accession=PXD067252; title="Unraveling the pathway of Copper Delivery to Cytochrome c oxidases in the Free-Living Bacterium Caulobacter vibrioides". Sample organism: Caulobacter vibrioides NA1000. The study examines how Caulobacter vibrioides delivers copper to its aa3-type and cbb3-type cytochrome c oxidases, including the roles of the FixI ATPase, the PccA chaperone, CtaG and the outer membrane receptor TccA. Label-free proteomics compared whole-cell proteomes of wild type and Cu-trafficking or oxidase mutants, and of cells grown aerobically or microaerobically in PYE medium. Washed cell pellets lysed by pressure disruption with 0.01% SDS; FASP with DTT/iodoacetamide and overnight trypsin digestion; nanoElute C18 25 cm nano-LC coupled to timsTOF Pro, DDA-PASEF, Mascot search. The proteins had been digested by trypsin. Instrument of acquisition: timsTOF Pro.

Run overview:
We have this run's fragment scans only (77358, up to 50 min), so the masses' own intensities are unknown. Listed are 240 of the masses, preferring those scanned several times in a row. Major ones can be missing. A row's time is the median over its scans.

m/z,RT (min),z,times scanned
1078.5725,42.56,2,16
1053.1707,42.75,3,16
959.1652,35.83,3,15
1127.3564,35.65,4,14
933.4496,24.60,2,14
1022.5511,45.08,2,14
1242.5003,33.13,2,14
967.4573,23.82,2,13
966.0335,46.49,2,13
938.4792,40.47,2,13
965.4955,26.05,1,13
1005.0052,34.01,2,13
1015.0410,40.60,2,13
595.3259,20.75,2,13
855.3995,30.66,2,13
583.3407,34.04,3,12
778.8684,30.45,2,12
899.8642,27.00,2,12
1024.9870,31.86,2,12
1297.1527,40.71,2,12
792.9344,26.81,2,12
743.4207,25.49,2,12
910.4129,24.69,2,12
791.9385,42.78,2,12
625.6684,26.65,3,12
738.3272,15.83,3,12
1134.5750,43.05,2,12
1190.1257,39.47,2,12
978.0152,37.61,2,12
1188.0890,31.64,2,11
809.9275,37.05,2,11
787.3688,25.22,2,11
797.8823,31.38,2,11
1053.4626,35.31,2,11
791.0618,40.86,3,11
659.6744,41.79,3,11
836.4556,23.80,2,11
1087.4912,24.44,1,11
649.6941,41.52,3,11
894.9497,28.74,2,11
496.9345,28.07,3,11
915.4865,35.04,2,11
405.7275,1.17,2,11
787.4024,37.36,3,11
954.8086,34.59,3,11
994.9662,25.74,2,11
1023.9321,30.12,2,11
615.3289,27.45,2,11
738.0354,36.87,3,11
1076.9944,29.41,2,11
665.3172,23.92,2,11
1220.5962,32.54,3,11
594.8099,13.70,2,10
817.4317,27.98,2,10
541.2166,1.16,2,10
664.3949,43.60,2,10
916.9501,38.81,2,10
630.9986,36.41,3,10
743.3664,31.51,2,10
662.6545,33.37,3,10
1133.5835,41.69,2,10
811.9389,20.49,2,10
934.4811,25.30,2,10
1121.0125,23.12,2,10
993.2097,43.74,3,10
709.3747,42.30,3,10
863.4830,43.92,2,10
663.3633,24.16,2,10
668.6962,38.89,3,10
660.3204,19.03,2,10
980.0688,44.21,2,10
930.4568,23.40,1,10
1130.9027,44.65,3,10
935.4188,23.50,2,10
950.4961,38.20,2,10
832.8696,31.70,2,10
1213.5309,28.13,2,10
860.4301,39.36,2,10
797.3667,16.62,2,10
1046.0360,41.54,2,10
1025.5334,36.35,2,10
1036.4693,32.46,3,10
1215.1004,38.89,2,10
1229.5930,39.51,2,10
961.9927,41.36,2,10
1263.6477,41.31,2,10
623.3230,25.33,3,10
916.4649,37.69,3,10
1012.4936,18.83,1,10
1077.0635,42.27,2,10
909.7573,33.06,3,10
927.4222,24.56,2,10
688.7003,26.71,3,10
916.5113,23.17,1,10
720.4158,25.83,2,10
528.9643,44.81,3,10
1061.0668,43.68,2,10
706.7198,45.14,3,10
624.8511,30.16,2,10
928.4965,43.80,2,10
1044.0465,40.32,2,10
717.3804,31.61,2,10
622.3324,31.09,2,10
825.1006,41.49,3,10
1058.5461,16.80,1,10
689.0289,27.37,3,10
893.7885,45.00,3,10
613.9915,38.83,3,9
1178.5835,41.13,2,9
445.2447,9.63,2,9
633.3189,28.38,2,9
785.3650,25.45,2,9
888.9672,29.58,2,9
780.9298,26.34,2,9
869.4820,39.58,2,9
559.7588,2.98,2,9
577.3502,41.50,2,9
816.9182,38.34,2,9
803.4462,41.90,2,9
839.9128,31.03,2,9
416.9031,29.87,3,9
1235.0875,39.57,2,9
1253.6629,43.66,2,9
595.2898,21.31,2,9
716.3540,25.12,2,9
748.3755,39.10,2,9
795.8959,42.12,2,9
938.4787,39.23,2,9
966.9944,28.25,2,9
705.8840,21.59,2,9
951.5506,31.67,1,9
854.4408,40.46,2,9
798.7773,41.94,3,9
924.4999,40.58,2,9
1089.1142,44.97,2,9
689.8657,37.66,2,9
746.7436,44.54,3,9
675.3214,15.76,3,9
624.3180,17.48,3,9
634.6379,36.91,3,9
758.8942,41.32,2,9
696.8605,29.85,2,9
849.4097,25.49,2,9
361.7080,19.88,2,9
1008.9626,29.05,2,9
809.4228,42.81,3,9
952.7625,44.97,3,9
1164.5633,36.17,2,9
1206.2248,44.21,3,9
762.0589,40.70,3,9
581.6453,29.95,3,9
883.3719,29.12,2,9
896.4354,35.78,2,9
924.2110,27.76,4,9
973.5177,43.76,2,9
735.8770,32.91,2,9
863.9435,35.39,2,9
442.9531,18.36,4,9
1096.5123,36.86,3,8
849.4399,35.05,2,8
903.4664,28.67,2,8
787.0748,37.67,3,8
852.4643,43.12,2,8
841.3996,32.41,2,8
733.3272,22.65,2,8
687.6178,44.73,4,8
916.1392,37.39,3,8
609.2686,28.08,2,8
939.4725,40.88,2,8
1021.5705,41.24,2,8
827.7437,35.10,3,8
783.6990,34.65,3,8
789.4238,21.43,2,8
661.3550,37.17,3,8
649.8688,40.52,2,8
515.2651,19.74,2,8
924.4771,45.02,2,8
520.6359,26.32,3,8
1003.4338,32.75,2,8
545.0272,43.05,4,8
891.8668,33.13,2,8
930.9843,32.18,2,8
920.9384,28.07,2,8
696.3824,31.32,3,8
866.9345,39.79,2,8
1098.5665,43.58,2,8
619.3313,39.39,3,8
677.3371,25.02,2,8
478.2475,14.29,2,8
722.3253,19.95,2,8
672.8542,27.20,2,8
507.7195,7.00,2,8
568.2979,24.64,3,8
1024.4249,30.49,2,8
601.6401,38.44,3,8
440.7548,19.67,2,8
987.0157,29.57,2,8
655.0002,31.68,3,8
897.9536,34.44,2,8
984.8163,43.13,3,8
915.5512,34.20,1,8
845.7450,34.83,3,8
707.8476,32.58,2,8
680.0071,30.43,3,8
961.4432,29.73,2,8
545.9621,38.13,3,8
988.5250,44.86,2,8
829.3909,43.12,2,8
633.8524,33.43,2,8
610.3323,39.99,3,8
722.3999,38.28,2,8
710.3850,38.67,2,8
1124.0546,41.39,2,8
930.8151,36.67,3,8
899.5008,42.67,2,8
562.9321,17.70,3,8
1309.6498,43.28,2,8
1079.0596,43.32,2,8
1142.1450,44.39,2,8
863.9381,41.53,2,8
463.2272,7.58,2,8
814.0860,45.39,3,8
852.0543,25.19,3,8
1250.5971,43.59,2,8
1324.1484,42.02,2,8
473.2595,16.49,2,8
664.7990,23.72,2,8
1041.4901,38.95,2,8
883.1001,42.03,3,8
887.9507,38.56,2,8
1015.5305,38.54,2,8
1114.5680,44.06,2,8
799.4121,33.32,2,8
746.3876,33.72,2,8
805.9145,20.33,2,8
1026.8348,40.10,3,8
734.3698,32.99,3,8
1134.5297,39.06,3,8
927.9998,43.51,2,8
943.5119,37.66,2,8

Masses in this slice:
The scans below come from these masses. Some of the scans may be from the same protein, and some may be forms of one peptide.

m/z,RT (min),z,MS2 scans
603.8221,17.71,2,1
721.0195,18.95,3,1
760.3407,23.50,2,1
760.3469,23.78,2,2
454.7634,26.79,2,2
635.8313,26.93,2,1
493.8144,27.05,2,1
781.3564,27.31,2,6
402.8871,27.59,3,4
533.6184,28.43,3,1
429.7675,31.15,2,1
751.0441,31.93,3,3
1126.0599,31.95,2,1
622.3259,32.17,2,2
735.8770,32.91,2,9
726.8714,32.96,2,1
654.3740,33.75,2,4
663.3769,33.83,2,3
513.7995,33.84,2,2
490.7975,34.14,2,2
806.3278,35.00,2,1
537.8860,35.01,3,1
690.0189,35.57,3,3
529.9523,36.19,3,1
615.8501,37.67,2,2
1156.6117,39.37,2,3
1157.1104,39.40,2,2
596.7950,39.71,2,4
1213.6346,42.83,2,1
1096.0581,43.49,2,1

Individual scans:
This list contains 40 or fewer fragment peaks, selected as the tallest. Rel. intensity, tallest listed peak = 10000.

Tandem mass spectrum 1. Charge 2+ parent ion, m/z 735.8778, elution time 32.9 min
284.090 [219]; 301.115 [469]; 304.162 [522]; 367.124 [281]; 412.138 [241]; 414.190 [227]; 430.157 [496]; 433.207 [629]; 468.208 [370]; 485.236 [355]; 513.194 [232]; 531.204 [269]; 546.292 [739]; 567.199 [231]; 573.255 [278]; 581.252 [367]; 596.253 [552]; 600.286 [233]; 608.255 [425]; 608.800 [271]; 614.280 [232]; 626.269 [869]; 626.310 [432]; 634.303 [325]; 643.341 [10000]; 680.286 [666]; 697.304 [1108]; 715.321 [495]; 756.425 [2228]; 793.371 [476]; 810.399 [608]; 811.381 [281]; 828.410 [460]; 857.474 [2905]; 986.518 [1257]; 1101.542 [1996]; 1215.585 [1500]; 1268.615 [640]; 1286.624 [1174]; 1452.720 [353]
Putative peptide: AIANDETLPLEER (confident)
From: Small ribosomal subunit protein uS14 (rpsN, Q9A8U0)
Annotated peaks: [(304.162, "y2"), (433.207, "y3"), (546.292, "y4"), (643.341, "y5"), (756.425, "y6"), (857.474, "y7"), (986.518, "y8"), (1101.542, "y9"), (1215.585, "y10"), (1286.624, "y11"), (485.236, "b5"), (614.280, "b6"), (715.321, "b7"), (828.410, "b8"), (626.310, "y5-NH3"), (1268.615, "y11-H2O"), (468.208, "b5-NH3"), (810.399, "b8-H2O"), (811.381, "b8-NH3"), (301.115, "int AND"), (430.157, "int ANDE")]

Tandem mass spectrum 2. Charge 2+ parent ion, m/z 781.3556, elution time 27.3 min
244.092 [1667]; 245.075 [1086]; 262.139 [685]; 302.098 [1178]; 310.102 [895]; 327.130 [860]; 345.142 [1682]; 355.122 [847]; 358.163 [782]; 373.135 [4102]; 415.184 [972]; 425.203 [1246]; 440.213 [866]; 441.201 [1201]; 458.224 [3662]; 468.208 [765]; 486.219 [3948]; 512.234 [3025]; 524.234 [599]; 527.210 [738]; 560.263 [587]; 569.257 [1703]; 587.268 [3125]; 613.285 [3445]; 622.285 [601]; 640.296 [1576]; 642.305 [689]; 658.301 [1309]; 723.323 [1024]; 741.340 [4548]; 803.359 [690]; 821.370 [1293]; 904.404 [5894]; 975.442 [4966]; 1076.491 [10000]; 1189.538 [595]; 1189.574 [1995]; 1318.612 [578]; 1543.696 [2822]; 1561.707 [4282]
Putative peptide: AGDELTAYQTSYDK (confident)
From: Electron transfer flavoprotein-ubiquinone oxidoreductase (fzeA, A0A0H3C7Z9)
Annotated peaks: [(262.139, "y2"), (425.203, "y3"), (512.234, "y4"), (613.285, "y5"), (741.340, "y6"), (904.404, "y7"), (975.442, "y8"), (1076.491, "y9"), (1189.574, "y10"), (1318.612, "y11"), (244.092, "b3"), (373.135, "b4"), (486.219, "b5"), (587.268, "b6"), (658.301, "b7"), (821.370, "b8"), (355.122, "b4-H2O"), (468.208, "b5-H2O"), (569.257, "b6-H2O"), (640.296, "b7-H2O"), (803.359, "b8-H2O"), (345.142, "a4"), (458.224, "a5"), (1561.707, "p"), (245.075, "int DE"), (302.098, "int GDE"), (358.163, "int DEL"), (415.184, "int GDEL")]

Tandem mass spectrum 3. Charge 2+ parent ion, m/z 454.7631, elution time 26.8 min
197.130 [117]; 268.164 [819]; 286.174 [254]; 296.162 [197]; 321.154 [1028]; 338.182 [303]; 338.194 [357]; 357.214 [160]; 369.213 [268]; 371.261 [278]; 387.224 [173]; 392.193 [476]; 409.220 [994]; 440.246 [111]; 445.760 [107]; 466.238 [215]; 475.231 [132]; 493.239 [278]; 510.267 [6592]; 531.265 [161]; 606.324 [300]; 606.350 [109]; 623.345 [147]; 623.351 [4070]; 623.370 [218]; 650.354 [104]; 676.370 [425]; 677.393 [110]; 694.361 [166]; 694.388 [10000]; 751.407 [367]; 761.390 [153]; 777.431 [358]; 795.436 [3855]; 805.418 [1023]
Putative peptide: LTAITAYR (confident)
From: TonB-dependent receptor (CCNA_01042, A0A0H3C705)
Annotated peaks: [(338.182, "y2"), (409.220, "y3"), (510.267, "y4"), (623.351, "y5"), (694.388, "y6"), (795.436, "y7"), (286.174, "b3"), (321.154, "y2-NH3"), (392.193, "y3-NH3"), (493.239, "y4-NH3"), (606.324, "y5-NH3"), (777.431, "y7-H2O"), (197.130, "b2-H2O"), (268.164, "b3-H2O"), (445.760, "p-H2O 2+"), (357.214, "int AITA"), (387.224, "int TAIT")]

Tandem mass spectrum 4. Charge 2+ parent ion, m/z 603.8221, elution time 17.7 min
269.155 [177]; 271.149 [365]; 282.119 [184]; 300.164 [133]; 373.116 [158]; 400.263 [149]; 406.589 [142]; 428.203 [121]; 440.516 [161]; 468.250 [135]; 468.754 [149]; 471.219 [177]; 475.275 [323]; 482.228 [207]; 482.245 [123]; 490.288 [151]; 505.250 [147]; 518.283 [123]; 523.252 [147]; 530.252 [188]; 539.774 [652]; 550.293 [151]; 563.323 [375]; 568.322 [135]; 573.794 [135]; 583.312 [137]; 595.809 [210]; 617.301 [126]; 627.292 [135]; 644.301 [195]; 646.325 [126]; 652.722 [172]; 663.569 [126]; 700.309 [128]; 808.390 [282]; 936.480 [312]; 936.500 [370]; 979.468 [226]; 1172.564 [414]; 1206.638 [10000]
Putative peptide: NRPFEYRPK (probable)
From: DnaJ domain protein (CCNA_03105, A0A0H3CDY5)
Annotated peaks: [(400.263, "y3"), (563.323, "y4"), (936.500, "y7"), (468.754, "y7 2+"), (271.149, "b2"), (482.245, "b7 2+"), (627.292, "b5-NH3"), (1206.638, "p")]

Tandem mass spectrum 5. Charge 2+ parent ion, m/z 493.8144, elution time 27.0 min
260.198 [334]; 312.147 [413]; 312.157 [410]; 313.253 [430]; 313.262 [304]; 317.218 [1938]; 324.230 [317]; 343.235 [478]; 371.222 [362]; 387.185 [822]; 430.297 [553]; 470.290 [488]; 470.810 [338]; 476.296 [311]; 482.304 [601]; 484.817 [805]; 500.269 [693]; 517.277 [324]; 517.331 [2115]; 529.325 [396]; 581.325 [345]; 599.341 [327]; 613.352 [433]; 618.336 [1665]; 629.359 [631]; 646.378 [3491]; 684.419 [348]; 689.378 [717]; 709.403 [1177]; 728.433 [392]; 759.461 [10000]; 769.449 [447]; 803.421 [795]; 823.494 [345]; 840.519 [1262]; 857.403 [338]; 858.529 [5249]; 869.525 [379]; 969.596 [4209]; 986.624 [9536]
Putative peptide: KVLESIGLK (confident)
From: Pseudouridine synthase (CCNA_00230, A0A0H3C6A3)
Annotated peaks: [(260.198, "y2"), (317.218, "y3"), (517.331, "y5"), (646.378, "y6"), (759.461, "y7"), (858.529, "y8"), (840.519, "b8"), (324.230, "b3-NH3"), (823.494, "b8-NH3"), (313.262, "a3"), (986.624, "p"), (387.185, "int ESIG")]

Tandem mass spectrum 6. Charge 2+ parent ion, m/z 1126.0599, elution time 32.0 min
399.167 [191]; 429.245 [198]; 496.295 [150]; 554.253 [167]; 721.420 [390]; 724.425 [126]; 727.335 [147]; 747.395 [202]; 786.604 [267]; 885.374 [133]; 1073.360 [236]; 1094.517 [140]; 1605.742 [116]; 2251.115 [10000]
Putative peptide: LSSVFLSATNHEEDQPAHLR (possible)
From: Electron transfer flavoprotein-ubiquinone oxidoreductase (fzeA, A0A0H3C7Z9), if the peptide is right
Annotated peaks: [(496.295, "y4"), (721.420, "y6"), (1094.517, "y9"), (2251.115, "p")]

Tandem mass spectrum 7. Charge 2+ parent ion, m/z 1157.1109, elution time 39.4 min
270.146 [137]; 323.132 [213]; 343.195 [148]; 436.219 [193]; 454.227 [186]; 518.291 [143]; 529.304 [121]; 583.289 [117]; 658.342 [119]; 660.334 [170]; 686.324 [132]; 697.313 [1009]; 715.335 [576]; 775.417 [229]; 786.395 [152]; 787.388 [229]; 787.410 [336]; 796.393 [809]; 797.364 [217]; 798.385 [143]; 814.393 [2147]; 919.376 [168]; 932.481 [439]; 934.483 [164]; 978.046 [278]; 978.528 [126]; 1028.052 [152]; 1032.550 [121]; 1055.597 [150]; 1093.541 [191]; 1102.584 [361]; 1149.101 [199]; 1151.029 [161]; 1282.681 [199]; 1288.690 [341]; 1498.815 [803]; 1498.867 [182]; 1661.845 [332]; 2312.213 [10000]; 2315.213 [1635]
Putative peptide: EQTLQDVPISVAVTGQQTIER via the M+1 peak (probable)
From: TonB-dependent receptor (CCNA_01042, A0A0H3C705)
Annotated peaks: [(518.291, "y4"), (932.481, "y8"), (1102.584, "y10"), (1288.690, "y12"), (1498.815, "y14"), (1028.052, "y19 2+"), (715.335, "b6"), (814.393, "b7"), (454.227, "b4-H2O"), (697.313, "b6-H2O"), (796.393, "b7-H2O"), (797.364, "b7-NH3"), (1093.541, "b10-H2O"), (786.395, "a7"), (2312.213, "p"), (343.195, "int QTL")]

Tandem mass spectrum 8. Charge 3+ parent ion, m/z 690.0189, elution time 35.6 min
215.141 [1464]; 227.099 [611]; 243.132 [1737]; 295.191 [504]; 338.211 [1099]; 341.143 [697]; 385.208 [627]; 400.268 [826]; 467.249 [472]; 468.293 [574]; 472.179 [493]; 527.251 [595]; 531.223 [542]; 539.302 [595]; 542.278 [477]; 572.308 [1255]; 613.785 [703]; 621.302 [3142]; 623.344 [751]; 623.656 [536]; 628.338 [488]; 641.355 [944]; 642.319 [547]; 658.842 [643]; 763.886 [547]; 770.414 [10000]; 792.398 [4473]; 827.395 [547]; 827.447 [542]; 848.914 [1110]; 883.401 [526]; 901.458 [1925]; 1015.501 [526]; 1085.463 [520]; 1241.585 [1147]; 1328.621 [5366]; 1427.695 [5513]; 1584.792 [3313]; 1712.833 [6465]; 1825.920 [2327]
Putative peptide: ELLEGVVSPENMPTGDRPK (confident)
From: Pseudouridine synthase (CCNA_00230, A0A0H3C6A3)
Annotated peaks: [(400.268, "y3"), (572.308, "y5"), (770.414, "y7"), (901.458, "y8"), (1015.501, "y9"), (1241.585, "y11"), (621.302, "y11 2+"), (1328.621, "y12"), (1427.695, "y13"), (763.886, "y14 2+"), (792.398, "y15 2+"), (1712.833, "y16"), (1825.920, "y17"), (243.132, "b2"), (542.278, "b5"), (641.355, "b6"), (827.447, "b8"), (338.211, "b3-H2O"), (467.249, "b4-H2O"), (623.344, "b6-H2O"), (215.141, "a2"), (341.143, "int PEN"), (385.208, "int EGVV")]

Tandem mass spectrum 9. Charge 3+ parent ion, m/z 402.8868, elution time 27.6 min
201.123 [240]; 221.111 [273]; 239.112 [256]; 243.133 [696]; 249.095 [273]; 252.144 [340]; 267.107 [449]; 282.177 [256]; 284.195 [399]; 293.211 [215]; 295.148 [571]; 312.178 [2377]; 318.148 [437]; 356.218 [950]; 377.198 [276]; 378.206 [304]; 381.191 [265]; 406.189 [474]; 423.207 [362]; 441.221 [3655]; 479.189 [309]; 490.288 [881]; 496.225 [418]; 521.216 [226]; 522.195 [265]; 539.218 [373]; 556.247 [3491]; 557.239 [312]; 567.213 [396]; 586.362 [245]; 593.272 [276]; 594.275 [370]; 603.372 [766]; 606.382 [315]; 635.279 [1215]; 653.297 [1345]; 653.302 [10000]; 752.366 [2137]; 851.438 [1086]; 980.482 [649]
Putative peptide: ILEVVPDEHR (confident)
From: Uncharacterized protein (CCNA_02395, A0A0H3C9P1)
Annotated peaks: [(312.178, "y2"), (441.221, "y3"), (556.247, "y4"), (653.302, "y5"), (752.366, "y6"), (851.438, "y7"), (980.482, "y8"), (356.218, "b3"), (295.148, "y2-NH3"), (423.207, "y3-H2O"), (539.218, "y4-NH3"), (318.148, "y5-H2O 2+"), (239.112, "int EH-CO"), (243.133, "int LE"), (267.107, "int EH"), (479.189, "int PDEH")]

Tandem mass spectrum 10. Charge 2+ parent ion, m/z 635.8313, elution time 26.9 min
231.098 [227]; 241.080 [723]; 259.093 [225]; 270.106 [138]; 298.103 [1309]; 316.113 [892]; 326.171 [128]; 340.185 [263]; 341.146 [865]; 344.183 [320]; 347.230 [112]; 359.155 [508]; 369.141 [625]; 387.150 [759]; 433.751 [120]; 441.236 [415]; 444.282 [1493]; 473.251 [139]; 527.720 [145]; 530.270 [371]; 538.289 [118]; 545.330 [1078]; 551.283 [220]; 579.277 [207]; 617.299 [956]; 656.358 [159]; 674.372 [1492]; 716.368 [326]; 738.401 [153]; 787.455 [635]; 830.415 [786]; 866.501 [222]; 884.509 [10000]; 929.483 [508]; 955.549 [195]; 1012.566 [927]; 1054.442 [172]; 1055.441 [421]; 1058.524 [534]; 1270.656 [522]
Putative peptide: EEGAPLETPVTK (confident)
From: Electron transfer flavoprotein-ubiquinone oxidoreductase (fzeA, A0A0H3C7Z9)
Annotated peaks: [(347.230, "y3"), (444.282, "y4"), (545.330, "y5"), (674.372, "y6"), (787.455, "y7"), (884.509, "y8"), (955.549, "y9"), (1012.566, "y10"), (259.093, "b2"), (316.113, "b3"), (387.150, "b4"), (656.358, "y6-H2O"), (866.501, "y8-H2O"), (433.751, "y8-H2O 2+"), (241.080, "b2-H2O"), (298.103, "b3-H2O"), (369.141, "b4-H2O"), (579.277, "b6-H2O"), (231.098, "a2"), (359.155, "a4"), (1270.656, "p"), (340.185, "int PLE"), (441.236, "int PLET"), (538.289, "int PLETP")]
Likely also present: TLEVNVSGPGSGR, 2+, precursor 636.83. Ions: b3 344.183, y6 530.270, y7 617.299, y8 716.368, y9 830.415, y10 929.483, y11 1058.524

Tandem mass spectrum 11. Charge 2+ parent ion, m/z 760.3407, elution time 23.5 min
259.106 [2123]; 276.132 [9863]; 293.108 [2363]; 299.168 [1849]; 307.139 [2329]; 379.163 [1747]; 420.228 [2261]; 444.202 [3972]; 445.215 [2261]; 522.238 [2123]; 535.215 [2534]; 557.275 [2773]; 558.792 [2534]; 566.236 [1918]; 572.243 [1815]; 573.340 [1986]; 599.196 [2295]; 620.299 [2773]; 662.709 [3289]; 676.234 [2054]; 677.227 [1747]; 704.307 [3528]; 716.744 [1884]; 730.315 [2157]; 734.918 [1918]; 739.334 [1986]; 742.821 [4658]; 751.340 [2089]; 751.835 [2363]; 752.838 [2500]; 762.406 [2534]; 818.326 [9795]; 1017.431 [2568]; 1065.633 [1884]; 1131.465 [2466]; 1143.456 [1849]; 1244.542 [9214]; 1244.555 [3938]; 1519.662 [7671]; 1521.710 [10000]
Putative peptide: FQINAQN(+0.98)C(+57.02)VHC(+57.02)K (probable)
From: Electron transfer flavoprotein-ubiquinone oxidoreductase (fzeA, A0A0H3C7Z9)
Annotated peaks: [(307.139, "y2"), (444.202, "y3"), (818.326, "y6"), (1017.431, "y8"), (1131.465, "y9"), (566.236, "y9 2+"), (1244.555, "y10"), (276.132, "b2"), (259.106, "b2-NH3"), (557.275, "b5-NH3"), (751.340, "p-H2O 2+"), (751.835, "p-NH3 2+"), (299.168, "int INA")]

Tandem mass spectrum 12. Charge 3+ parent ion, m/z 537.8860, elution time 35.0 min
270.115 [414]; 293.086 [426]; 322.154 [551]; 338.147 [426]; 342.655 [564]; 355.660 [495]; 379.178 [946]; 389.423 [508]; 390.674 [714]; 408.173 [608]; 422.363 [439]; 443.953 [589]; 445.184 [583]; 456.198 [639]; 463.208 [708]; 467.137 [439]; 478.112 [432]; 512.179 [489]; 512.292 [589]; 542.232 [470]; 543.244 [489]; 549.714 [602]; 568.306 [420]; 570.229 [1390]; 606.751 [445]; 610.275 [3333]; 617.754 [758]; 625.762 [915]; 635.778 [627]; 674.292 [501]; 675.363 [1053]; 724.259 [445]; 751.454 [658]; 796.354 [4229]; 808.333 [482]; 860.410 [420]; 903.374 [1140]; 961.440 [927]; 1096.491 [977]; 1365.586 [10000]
Putative peptide: DMPGDHYWFC(+57.02)QR (probable)
From: DnaJ domain protein (CCNA_03105, A0A0H3CDY5)
Annotated peaks: [(463.208, "y3"), (610.275, "y4"), (796.354, "y5"), (1096.491, "y7"), (1365.586, "y10"), (625.762, "y9-H2O 2+"), (674.292, "y10-H2O 2+"), (570.229, "int PGDHY")]

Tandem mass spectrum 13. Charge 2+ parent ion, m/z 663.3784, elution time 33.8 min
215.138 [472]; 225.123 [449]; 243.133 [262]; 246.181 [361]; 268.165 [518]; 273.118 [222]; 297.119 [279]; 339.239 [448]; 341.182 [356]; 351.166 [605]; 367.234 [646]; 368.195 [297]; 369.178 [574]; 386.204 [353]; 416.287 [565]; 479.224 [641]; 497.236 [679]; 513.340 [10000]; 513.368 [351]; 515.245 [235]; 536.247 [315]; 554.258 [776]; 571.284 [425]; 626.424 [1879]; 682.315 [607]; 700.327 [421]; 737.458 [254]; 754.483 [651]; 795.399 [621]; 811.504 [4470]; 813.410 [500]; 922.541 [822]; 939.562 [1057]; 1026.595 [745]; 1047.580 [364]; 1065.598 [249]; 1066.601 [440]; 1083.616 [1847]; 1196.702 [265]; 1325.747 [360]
Putative peptide: ELGSQGQIPGLVK (confident)
From: Small ribosomal subunit protein uS14 (rpsN, Q9A8U0)
Annotated peaks: [(246.181, "y2"), (416.287, "y4"), (513.340, "y5"), (626.424, "y6"), (754.483, "y7"), (811.504, "y8"), (939.562, "y9"), (1026.595, "y10"), (1083.616, "y11"), (1196.702, "y12"), (243.133, "b2"), (515.245, "b5"), (700.327, "b7"), (813.410, "b8"), (737.458, "y7-NH3"), (922.541, "y9-NH3"), (1065.598, "y11-H2O"), (225.123, "b2-H2O"), (369.178, "b4-H2O"), (497.236, "b5-H2O"), (554.258, "b6-H2O"), (682.315, "b7-H2O"), (795.399, "b8-H2O"), (215.138, "a2"), (1325.747, "p"), (268.165, "int IPG"), (273.118, "int GSQ"), (367.234, "int PGLV"), (386.204, "int LGSQ")]

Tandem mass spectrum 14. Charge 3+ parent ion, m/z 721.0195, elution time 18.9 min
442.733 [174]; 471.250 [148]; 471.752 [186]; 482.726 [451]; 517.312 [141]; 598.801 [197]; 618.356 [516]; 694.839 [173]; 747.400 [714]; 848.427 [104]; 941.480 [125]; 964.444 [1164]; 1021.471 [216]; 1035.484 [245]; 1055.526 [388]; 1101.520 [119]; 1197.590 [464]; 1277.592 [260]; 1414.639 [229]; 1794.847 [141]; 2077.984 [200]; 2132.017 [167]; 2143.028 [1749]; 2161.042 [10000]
Putative peptide: no reliable match

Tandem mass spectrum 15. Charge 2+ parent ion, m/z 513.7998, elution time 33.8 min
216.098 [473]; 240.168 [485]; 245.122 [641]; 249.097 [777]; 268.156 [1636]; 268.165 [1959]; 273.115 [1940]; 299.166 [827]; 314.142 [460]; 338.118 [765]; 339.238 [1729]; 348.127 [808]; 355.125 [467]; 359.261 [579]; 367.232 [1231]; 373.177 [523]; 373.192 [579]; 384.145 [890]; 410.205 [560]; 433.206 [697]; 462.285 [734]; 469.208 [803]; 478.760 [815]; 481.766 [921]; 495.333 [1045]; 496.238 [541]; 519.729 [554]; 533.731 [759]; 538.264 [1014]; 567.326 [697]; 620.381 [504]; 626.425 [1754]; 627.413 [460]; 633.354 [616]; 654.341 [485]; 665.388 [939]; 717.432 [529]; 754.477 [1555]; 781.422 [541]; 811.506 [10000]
Compared with scan 13, the neutral mass is about 299.16 Da lighter. Shared peaks include scan 13's y6, y7 and y8.
Putative peptide: SQGQIPGLVK (confident)
From: Small ribosomal subunit protein uS14 (rpsN, Q9A8U0)
Annotated peaks: [(359.261, "y3"), (626.425, "y6"), (754.477, "y7"), (811.506, "y8"), (216.098, "b2"), (273.115, "b3"), (781.422, "b8"), (384.145, "b4-NH3"), (245.122, "a3"), (268.165, "int IPG"), (367.232, "int PGLV")]

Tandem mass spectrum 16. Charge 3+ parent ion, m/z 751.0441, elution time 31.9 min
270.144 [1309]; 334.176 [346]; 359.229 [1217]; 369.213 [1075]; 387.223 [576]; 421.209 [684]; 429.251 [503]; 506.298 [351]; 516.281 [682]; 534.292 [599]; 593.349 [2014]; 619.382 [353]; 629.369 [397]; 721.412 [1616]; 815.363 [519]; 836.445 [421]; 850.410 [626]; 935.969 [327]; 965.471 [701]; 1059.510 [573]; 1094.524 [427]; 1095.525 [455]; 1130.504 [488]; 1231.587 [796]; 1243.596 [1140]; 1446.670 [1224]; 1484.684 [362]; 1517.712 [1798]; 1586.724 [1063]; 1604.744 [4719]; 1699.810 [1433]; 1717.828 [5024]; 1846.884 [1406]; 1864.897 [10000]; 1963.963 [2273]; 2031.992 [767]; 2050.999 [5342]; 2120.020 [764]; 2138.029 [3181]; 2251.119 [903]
Putative peptide: LSSVFLSATNHEEDQPAHLR (confident)
From: Electron transfer flavoprotein-ubiquinone oxidoreductase (fzeA, A0A0H3C7Z9)
Annotated peaks: [(593.349, "y5"), (721.412, "y6"), (836.445, "y7"), (1094.524, "y9"), (1231.587, "y10"), (1446.670, "y12"), (1517.712, "y13"), (1604.744, "y14"), (1717.828, "y15"), (1864.897, "y16"), (1963.963, "y17"), (2050.999, "y18"), (2138.029, "y19"), (387.223, "b4"), (534.292, "b5"), (1586.724, "y14-H2O"), (1699.810, "y15-H2O"), (850.410, "y15-H2O 2+"), (1846.884, "y16-H2O"), (2120.020, "y19-H2O"), (270.144, "b3-H2O"), (369.213, "b4-H2O"), (516.281, "b5-H2O"), (629.369, "b6-H2O"), (359.229, "a4"), (506.298, "a5"), (2251.119, "p"), (334.176, "int SVF"), (421.209, "int SSVF"), (1095.525, "y9 13C")]

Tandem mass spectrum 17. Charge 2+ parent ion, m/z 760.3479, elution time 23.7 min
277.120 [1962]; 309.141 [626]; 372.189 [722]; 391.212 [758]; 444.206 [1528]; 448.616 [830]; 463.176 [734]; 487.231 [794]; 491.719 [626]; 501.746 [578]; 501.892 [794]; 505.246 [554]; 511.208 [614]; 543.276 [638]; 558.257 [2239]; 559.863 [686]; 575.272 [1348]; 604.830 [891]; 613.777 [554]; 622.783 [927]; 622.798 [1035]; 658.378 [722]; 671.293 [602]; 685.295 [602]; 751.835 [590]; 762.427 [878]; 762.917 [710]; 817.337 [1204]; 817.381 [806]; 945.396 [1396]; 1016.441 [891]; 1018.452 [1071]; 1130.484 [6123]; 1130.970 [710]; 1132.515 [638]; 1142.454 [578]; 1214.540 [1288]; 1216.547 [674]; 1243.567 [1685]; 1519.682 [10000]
Putative peptide: FQ(+0.98)INAQNC(+57.02)VHC(+57.02)K (probable)
From: Electron transfer flavoprotein-ubiquinone oxidoreductase (fzeA, A0A0H3C7Z9)
Annotated peaks: [(444.206, "y3"), (543.276, "y4"), (817.337, "y6"), (945.396, "y7"), (1016.441, "y8"), (1130.484, "y9"), (1243.567, "y10"), (277.120, "b2"), (575.272, "b5"), (817.381, "b7"), (613.777, "y10-NH3 2+"), (372.189, "b3-H2O"), (558.257, "b5-NH3"), (751.835, "p-NH3 2+"), (1519.682, "p"), (511.208, "int NC(+57.02)VH")]

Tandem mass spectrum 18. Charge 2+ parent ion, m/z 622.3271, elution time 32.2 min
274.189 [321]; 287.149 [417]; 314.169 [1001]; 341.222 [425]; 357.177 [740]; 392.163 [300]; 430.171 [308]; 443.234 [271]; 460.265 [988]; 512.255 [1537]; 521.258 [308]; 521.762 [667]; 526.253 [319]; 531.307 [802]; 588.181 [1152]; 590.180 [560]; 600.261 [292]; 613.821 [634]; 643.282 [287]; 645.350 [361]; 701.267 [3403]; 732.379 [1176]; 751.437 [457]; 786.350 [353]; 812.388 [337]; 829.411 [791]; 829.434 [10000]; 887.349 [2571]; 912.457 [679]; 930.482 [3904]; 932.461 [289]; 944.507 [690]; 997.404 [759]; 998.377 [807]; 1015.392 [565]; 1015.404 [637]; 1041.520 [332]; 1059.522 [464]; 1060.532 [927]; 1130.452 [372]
Putative peptide: ALETPSNAWVR (confident)
From: Pseudouridine synthase (CCNA_00230, A0A0H3C6A3)
Annotated peaks: [(274.189, "y2"), (460.265, "y3"), (531.307, "y4"), (645.350, "y5"), (732.379, "y6"), (829.434, "y7"), (930.482, "y8"), (1059.522, "y9"), (314.169, "b3"), (443.234, "y3-NH3"), (912.457, "y8-H2O"), (1041.520, "y9-H2O"), (521.258, "y9-H2O 2+"), (613.821, "p-NH3 2+")]

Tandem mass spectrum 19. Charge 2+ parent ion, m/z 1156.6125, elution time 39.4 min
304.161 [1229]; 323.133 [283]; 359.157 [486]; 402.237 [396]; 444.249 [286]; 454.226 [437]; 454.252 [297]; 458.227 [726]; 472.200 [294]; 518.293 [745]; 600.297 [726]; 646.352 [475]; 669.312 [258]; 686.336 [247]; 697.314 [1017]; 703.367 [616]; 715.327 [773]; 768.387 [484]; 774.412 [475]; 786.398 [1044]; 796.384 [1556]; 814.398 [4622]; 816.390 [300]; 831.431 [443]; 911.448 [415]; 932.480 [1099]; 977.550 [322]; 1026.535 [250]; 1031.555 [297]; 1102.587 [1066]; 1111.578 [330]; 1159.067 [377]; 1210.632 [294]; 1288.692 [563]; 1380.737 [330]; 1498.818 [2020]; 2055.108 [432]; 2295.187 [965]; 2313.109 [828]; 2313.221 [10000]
Putative peptide: EQTLQDVPISVAVTGQQTIER (confident)
From: TonB-dependent receptor (CCNA_01042, A0A0H3C705)
Annotated peaks: [(304.161, "y2"), (518.293, "y4"), (646.352, "y5"), (774.412, "y6"), (831.431, "y7"), (932.480, "y8"), (1031.555, "y9"), (1102.587, "y10"), (1288.692, "y12"), (1498.818, "y14"), (2055.108, "y19"), (359.157, "b3"), (600.297, "b5"), (715.327, "b6"), (814.398, "b7"), (911.448, "b8"), (1210.632, "b11"), (1380.737, "b13"), (454.226, "b4-H2O"), (697.314, "b6-H2O"), (796.384, "b7-H2O"), (786.398, "a7"), (458.227, "int TLQD")]

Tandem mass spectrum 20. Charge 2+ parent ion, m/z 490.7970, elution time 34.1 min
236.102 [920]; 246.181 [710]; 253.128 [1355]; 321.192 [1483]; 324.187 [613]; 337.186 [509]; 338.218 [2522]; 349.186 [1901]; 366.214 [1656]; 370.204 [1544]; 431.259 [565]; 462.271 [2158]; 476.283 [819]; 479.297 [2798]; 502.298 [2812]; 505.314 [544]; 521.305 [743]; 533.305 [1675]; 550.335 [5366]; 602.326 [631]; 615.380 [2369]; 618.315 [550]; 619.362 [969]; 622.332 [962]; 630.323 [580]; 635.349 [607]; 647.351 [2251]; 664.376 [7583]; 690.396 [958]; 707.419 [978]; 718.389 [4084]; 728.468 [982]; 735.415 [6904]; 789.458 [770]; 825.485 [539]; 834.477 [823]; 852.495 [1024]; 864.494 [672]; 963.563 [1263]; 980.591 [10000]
Putative peptide: not identified

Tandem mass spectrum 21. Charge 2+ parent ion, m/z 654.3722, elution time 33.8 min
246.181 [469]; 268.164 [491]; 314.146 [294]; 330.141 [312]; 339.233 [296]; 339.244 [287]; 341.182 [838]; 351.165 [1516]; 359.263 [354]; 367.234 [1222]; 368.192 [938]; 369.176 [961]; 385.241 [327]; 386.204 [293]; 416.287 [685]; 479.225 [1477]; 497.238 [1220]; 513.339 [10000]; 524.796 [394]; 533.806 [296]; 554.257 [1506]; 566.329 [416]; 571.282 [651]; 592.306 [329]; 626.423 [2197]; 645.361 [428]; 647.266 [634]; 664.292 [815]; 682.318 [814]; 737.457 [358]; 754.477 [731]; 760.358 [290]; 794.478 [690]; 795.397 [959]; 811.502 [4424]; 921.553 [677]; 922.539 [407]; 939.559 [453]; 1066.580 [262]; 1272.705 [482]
Against scan 13, the neutral mass is about 18.01 Da lighter. Recurring here: that scan's y2, y4, y5, y6, y7, y8 and y9. Shifted by that mass: scan 13's b5 to 497.238, b7 to 682.318, b8 to 795.397.
Putative peptide: (-18.01)-ELGSQGQIPGLVK (likely)
From: Small ribosomal subunit protein uS14 (rpsN, Q9A8U0), if the peptide is right
Annotated peaks: [(246.181, "y2"), (359.263, "y3"), (416.287, "y4"), (513.339, "y5"), (626.423, "y6"), (754.477, "y7"), (811.502, "y8"), (939.559, "y9"), (369.176, "b4"), (497.238, "b5"), (554.257, "b6"), (682.318, "b7"), (795.397, "b8"), (737.457, "y7-NH3"), (794.478, "y8-NH3"), (922.539, "y9-NH3"), (1066.580, "y11-NH3"), (351.165, "b4-H2O"), (479.225, "b5-H2O"), (341.182, "a4"), (645.361, "p-H2O 2+"), (268.164, "int IPG"), (314.146, "int QGQ"), (330.141, "int GSQG"), (367.234, "int PGLV"), (386.204, "int LGSQ")]

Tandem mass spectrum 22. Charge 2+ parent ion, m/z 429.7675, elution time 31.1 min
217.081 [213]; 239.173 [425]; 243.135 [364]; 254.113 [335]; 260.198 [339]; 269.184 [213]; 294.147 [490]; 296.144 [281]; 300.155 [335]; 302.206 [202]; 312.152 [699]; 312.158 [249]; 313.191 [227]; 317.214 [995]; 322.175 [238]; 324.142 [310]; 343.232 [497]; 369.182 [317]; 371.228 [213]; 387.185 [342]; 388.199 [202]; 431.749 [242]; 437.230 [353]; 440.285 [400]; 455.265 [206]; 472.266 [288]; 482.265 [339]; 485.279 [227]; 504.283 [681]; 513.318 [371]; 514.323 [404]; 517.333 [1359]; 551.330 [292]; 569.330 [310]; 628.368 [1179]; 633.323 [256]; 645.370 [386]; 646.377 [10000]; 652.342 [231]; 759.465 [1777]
Compared with scan 5, this peptide measures about 128.09 Da lighter. Shared peaks include scan 5's y2, y3, y5, y6 and y7.
Putative peptide: VLESIGLK (confident)
From: Pseudouridine synthase (CCNA_00230, A0A0H3C6A3)
Annotated peaks: [(260.198, "y2"), (317.214, "y3"), (517.333, "y5"), (646.377, "y6"), (759.465, "y7"), (628.368, "y6-H2O"), (371.228, "y7-H2O 2+"), (217.081, "int ES"), (243.135, "int LE"), (387.185, "int ESIG")]

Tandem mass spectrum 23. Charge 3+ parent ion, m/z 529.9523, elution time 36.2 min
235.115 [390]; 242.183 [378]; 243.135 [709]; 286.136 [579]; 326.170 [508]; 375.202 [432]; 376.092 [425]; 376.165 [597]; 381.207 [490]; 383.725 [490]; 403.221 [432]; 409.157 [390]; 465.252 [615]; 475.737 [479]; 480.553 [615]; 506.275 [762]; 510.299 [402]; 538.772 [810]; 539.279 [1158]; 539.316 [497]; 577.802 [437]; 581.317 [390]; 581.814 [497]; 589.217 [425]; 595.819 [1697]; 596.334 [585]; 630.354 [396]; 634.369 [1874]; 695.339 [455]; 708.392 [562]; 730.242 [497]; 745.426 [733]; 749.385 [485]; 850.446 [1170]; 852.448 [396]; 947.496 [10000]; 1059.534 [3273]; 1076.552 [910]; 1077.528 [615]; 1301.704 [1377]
Putative peptide: GDLLIEPTDKLSMR (confident)
From: TonB-dependent receptor (CCNA_01042, A0A0H3C705)
Annotated peaks: [(506.275, "y4"), (634.369, "y5"), (749.385, "y6"), (375.202, "y6 2+"), (850.446, "y7"), (947.496, "y8"), (1076.552, "y9"), (538.772, "y9 2+"), (708.392, "y12 2+"), (286.136, "b3"), (376.165, "y3-NH3"), (465.252, "y8-H2O 2+"), (381.207, "b4-H2O"), (243.135, "int IE")]

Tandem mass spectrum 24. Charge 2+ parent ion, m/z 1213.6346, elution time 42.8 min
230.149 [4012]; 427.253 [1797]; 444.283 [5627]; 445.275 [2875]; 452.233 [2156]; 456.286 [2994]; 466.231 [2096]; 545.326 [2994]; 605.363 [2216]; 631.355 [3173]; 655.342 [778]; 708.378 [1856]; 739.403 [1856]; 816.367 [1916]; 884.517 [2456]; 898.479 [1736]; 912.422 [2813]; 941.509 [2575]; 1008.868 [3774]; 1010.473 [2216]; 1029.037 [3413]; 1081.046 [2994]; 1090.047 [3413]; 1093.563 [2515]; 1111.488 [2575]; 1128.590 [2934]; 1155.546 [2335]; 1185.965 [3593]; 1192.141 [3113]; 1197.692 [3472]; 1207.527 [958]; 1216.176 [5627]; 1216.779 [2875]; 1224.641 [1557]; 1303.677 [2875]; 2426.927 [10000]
Against scan 10, the neutral mass is about 1155.61 Da heavier. Recurring here: scan 10's y4, y5 and y8.
Putative peptide: GLAELFPNWKEEGAPLETPVTK (probable)
From: Electron transfer flavoprotein-ubiquinone oxidoreductase (fzeA, A0A0H3C7Z9)
Annotated peaks: [(444.283, "y4"), (545.326, "y5"), (884.517, "y8"), (898.479, "y16 2+"), (1128.590, "y20 2+"), (631.355, "b6"), (1090.047, "b20 2+"), (230.149, "y2-H2O"), (427.253, "y4-NH3"), (1081.046, "b20-H2O 2+")]

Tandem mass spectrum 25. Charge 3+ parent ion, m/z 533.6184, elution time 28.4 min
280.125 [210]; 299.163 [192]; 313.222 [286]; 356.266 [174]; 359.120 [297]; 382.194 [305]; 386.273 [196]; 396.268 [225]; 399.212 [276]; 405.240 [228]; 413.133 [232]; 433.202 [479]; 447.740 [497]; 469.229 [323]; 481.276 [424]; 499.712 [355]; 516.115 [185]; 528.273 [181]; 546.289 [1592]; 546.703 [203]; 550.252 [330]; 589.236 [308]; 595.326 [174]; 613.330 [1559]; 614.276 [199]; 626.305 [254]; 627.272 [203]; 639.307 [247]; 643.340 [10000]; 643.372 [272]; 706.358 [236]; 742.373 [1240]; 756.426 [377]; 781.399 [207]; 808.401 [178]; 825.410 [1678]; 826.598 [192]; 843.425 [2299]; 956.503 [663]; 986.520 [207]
Relative to scan 1, this peptide measures about 128.09 Da heavier. Shared peaks include that scan's y3, y4, y5, y6 and y8. Shifted by that mass: scan 1's b5 to 613.330 (b6 here), b6 to 742.373 (b7 here), b7 to 843.425 (b8 here), b8 to 956.503 (b9 here).
Putative peptide: KAIANDETLPLEER (confident)
From: Small ribosomal subunit protein uS14 (rpsN, Q9A8U0)
Annotated peaks: [(433.202, "y3"), (546.289, "y4"), (643.340, "y5"), (756.426, "y6"), (986.520, "y8"), (313.222, "b3"), (613.330, "b6"), (742.373, "b7"), (843.425, "b8"), (956.503, "b9"), (528.273, "y4-H2O"), (481.276, "b5-NH3"), (595.326, "b6-H2O"), (825.410, "b8-H2O"), (359.120, "int NDE"), (469.229, "int PLEE")]

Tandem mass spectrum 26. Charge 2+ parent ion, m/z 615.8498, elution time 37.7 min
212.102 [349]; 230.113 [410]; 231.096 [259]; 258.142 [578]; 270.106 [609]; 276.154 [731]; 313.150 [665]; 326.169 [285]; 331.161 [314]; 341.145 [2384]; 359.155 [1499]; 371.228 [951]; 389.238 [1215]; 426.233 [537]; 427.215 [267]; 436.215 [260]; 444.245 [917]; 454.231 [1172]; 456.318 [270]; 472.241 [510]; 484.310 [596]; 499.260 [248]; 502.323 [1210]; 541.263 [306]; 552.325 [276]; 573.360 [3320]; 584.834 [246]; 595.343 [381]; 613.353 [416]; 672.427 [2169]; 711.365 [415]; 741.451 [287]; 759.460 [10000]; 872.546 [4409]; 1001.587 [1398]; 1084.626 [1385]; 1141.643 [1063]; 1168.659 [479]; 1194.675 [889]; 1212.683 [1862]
Putative peptide: AGTEISVALLEK (confident)
From: Electron transfer flavoprotein-ubiquinone oxidoreductase (fzeA, A0A0H3C7Z9)
Annotated peaks: [(276.154, "y2"), (389.238, "y3"), (502.323, "y4"), (573.360, "y5"), (672.427, "y6"), (759.460, "y7"), (872.546, "y8"), (1001.587, "y9"), (230.113, "b3"), (359.155, "b4"), (472.241, "b5"), (258.142, "y2-H2O"), (371.228, "y3-H2O"), (484.310, "y4-H2O"), (741.451, "y7-H2O"), (1084.626, "y10-H2O"), (1141.643, "y11-H2O"), (212.102, "b3-H2O"), (341.145, "b4-H2O"), (454.231, "b5-H2O"), (541.263, "b6-H2O"), (711.365, "b8-H2O"), (331.161, "a4"), (444.245, "a5"), (231.096, "int TE")]

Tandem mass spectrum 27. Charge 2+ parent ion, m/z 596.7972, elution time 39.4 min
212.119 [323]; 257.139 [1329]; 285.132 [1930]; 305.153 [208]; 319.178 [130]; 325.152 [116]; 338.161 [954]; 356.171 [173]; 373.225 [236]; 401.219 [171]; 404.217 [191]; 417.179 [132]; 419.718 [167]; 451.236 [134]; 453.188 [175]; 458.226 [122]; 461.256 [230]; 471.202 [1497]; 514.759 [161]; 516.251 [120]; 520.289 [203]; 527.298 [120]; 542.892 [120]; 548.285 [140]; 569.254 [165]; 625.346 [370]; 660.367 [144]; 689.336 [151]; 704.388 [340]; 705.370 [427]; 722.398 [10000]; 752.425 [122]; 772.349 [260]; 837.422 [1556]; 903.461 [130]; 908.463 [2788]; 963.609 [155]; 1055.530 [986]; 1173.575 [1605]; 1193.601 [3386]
Putative peptide: HFADPFGVFR (confident)
From: DnaJ domain protein (CCNA_03105, A0A0H3CDY5)
Annotated peaks: [(625.346, "y5"), (722.398, "y6"), (837.422, "y7"), (908.463, "y8"), (1055.530, "y9"), (285.132, "b2"), (356.171, "b3"), (471.202, "b4"), (705.370, "y6-NH3"), (338.161, "b3-H2O"), (453.188, "b4-H2O"), (257.139, "a2"), (401.219, "int PFGV"), (417.179, "int DPFG"), (451.236, "int FGVF"), (548.285, "int PFGVF")]

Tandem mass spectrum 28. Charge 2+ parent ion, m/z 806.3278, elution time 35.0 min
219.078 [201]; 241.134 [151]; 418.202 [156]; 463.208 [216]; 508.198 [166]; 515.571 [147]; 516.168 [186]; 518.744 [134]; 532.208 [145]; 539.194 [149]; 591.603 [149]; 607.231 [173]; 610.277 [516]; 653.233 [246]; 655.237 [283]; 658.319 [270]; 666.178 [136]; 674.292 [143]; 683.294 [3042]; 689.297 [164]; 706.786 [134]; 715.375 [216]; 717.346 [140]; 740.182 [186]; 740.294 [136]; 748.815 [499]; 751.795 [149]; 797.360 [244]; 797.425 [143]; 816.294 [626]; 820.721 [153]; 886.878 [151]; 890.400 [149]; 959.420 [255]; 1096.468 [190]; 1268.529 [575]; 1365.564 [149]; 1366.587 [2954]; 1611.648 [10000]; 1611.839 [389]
Same neutral mass as scan 12, in a different charge state and at about the same time. The peaks in common include that scan's y3, y4, y7 and y10.
Putative peptide: DMPGDHYWFC(+57.02)QR (confident)
From: DnaJ domain protein (CCNA_03105, A0A0H3CDY5)
Annotated peaks: [(463.208, "y3"), (610.277, "y4"), (959.420, "y6"), (1096.468, "y7"), (1268.529, "y9"), (1365.564, "y10"), (683.294, "y10 2+"), (748.815, "y11 2+"), (516.168, "b5"), (653.233, "b6"), (816.294, "b7"), (655.237, "b10 2+"), (674.292, "y10-H2O 2+"), (740.294, "y11-NH3 2+"), (219.078, "a2"), (1611.648, "p")]

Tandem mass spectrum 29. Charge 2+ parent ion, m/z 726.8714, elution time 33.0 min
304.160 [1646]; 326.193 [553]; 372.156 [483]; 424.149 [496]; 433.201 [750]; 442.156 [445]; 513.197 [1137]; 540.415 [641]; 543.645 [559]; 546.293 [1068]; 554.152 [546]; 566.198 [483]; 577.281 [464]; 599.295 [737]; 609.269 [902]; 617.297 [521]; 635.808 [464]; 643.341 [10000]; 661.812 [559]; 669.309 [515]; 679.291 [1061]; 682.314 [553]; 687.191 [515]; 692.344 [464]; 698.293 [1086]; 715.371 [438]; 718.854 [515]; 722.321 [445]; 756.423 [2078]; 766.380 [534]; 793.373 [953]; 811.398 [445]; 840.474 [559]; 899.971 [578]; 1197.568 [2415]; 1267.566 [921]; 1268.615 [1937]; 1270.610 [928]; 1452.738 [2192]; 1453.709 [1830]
Putative peptide: AIANDET(-18.01)LPLEER (possible) / AIAND(-18.01)ETLPLEER (unlikely) / AIANDE(-18.01)TLPLEER (unlikely)
The fragments leave the site open.
From: Small ribosomal subunit protein uS14 (rpsN, Q9A8U0)
Annotated peaks (best match): [(304.160, "y2"), (433.201, "y3"), (546.293, "y4"), (643.341, "y5"), (756.423, "y6"), (1197.568, "y10"), (599.295, "y10 2+"), (1268.615, "y11"), (793.373, "b8-NH3"), (1452.738, "p"), (442.156, "int NDET(-18.01)")]

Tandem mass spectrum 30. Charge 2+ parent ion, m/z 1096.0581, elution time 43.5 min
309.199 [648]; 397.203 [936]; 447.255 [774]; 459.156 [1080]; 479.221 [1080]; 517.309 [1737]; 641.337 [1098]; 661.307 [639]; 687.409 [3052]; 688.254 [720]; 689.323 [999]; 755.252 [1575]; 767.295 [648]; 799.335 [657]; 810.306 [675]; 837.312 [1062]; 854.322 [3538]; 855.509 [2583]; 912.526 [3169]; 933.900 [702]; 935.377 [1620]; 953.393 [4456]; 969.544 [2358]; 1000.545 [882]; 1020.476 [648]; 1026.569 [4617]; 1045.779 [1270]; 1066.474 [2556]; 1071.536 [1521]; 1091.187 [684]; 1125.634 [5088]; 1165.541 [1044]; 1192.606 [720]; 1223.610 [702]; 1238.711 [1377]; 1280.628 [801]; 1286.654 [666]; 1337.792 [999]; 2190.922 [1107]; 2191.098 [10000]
Putative peptide: ESMEYDVVIVGGGPAGLSAAIR (probable)
From: Electron transfer flavoprotein-ubiquinone oxidoreductase (fzeA, A0A0H3C7Z9)
Annotated peaks: [(517.309, "y5"), (687.409, "y7"), (855.509, "y9"), (912.526, "y10"), (969.544, "y11"), (1026.569, "y12"), (1125.634, "y13"), (1238.711, "y14"), (1337.792, "y15"), (755.252, "b6"), (854.322, "b7"), (953.393, "b8"), (1066.474, "b9"), (1165.541, "b10"), (459.156, "b4-H2O"), (935.377, "b8-H2O"), (2191.098, "p")]

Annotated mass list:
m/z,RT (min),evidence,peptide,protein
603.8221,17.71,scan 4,NRPFEYRPK,DnaJ domain protein (A0A0H3CDY5)
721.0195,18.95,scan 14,no label,-
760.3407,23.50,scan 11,FQINAQN(+0.98)C(+57.02)VHC(+57.02)K,fzeA
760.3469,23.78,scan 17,FQ(+0.98)INAQNC(+57.02)VHC(+57.02)K,fzeA
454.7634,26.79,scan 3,LTAITAYR,TonB-dependent receptor (A0A0H3C705)
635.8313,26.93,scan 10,EEGAPLETPVTK,fzeA
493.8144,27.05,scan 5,KVLESIGLK,Pseudouridine synthase (A0A0H3C6A3)
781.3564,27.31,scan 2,AGDELTAYQTSYDK,fzeA
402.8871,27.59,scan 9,ILEVVPDEHR,Uncharacterized protein (A0A0H3C9P1)
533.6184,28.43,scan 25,KAIANDETLPLEER,rpsN
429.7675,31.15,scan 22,VLESIGLK,Pseudouridine synthase (A0A0H3C6A3)
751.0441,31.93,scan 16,LSSVFLSATNHEEDQPAHLR,fzeA
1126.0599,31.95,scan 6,LSSVFLSATNHEEDQPAHLR (uncertain),"fzeA, if the peptide is right"
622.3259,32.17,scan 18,ALETPSNAWVR,Pseudouridine synthase (A0A0H3C6A3)
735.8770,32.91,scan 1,AIANDETLPLEER,rpsN
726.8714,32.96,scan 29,AIANDET(-18.01)LPLEER (site uncertain),rpsN
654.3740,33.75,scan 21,(-18.01)-ELGSQGQIPGLVK (uncertain),"rpsN, if the peptide is right"
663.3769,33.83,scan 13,ELGSQGQIPGLVK,rpsN
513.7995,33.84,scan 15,SQGQIPGLVK,rpsN
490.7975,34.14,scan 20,no label,-
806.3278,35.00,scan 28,DMPGDHYWFC(+57.02)QR,DnaJ domain protein (A0A0H3CDY5)
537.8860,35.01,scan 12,DMPGDHYWFC(+57.02)QR,DnaJ domain protein (A0A0H3CDY5)
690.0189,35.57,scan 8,ELLEGVVSPENMPTGDRPK,Pseudouridine synthase (A0A0H3C6A3)
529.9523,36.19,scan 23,GDLLIEPTDKLSMR,TonB-dependent receptor (A0A0H3C705)
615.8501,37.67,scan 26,AGTEISVALLEK,fzeA
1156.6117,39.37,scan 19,EQTLQDVPISVAVTGQQTIER,TonB-dependent receptor (A0A0H3C705)
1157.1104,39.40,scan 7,EQTLQDVPISVAVTGQQTIER via the M+1 peak,TonB-dependent receptor (A0A0H3C705)
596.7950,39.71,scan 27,HFADPFGVFR,DnaJ domain protein (A0A0H3CDY5)
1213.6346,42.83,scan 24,GLAELFPNWKEEGAPLETPVTK,fzeA
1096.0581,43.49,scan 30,ESMEYDVVIVGGGPAGLSAAIR,fzeA

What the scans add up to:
- Scans 1, 13, 15, 25 and 29: 4 peptides of Small ribosomal subunit protein uS14 (rpsN, Q9A8U0). These scans cover residues 28-41 and 86-98 of its 101 residues. Scan 21 may belong here too.
- Scans 2, 10, 11, 16, 17, 24, 26 and 30: 7 peptides of Electron transfer flavoprotein-ubiquinone oxidoreductase (fzeA, A0A0H3C7Z9). These scans cover residues 8-29, 37-48, 66-87, 365-378, 460-479 and 520-531 of its 558 residues. Scan 6 may belong here too.
- Scans 3, 7, 19 and 23: 3 peptides of TonB-dependent receptor (CCNA_01042, A0A0H3C705). These scans cover residues 43-63, 228-241 and 315-322 of its 831 residues.
- Scans 4, 12, 27 and 28: 3 peptides of DnaJ domain protein (CCNA_03105, A0A0H3CDY5). These scans cover residues 2-10, 58-69 and 126-135 of its 216 residues.
- Scans 5, 8, 18 and 22: 4 peptides of Pseudouridine synthase (CCNA_00230, A0A0H3C6A3). These scans cover residues 145-155, 220-228 and 260-278 of its 412 residues.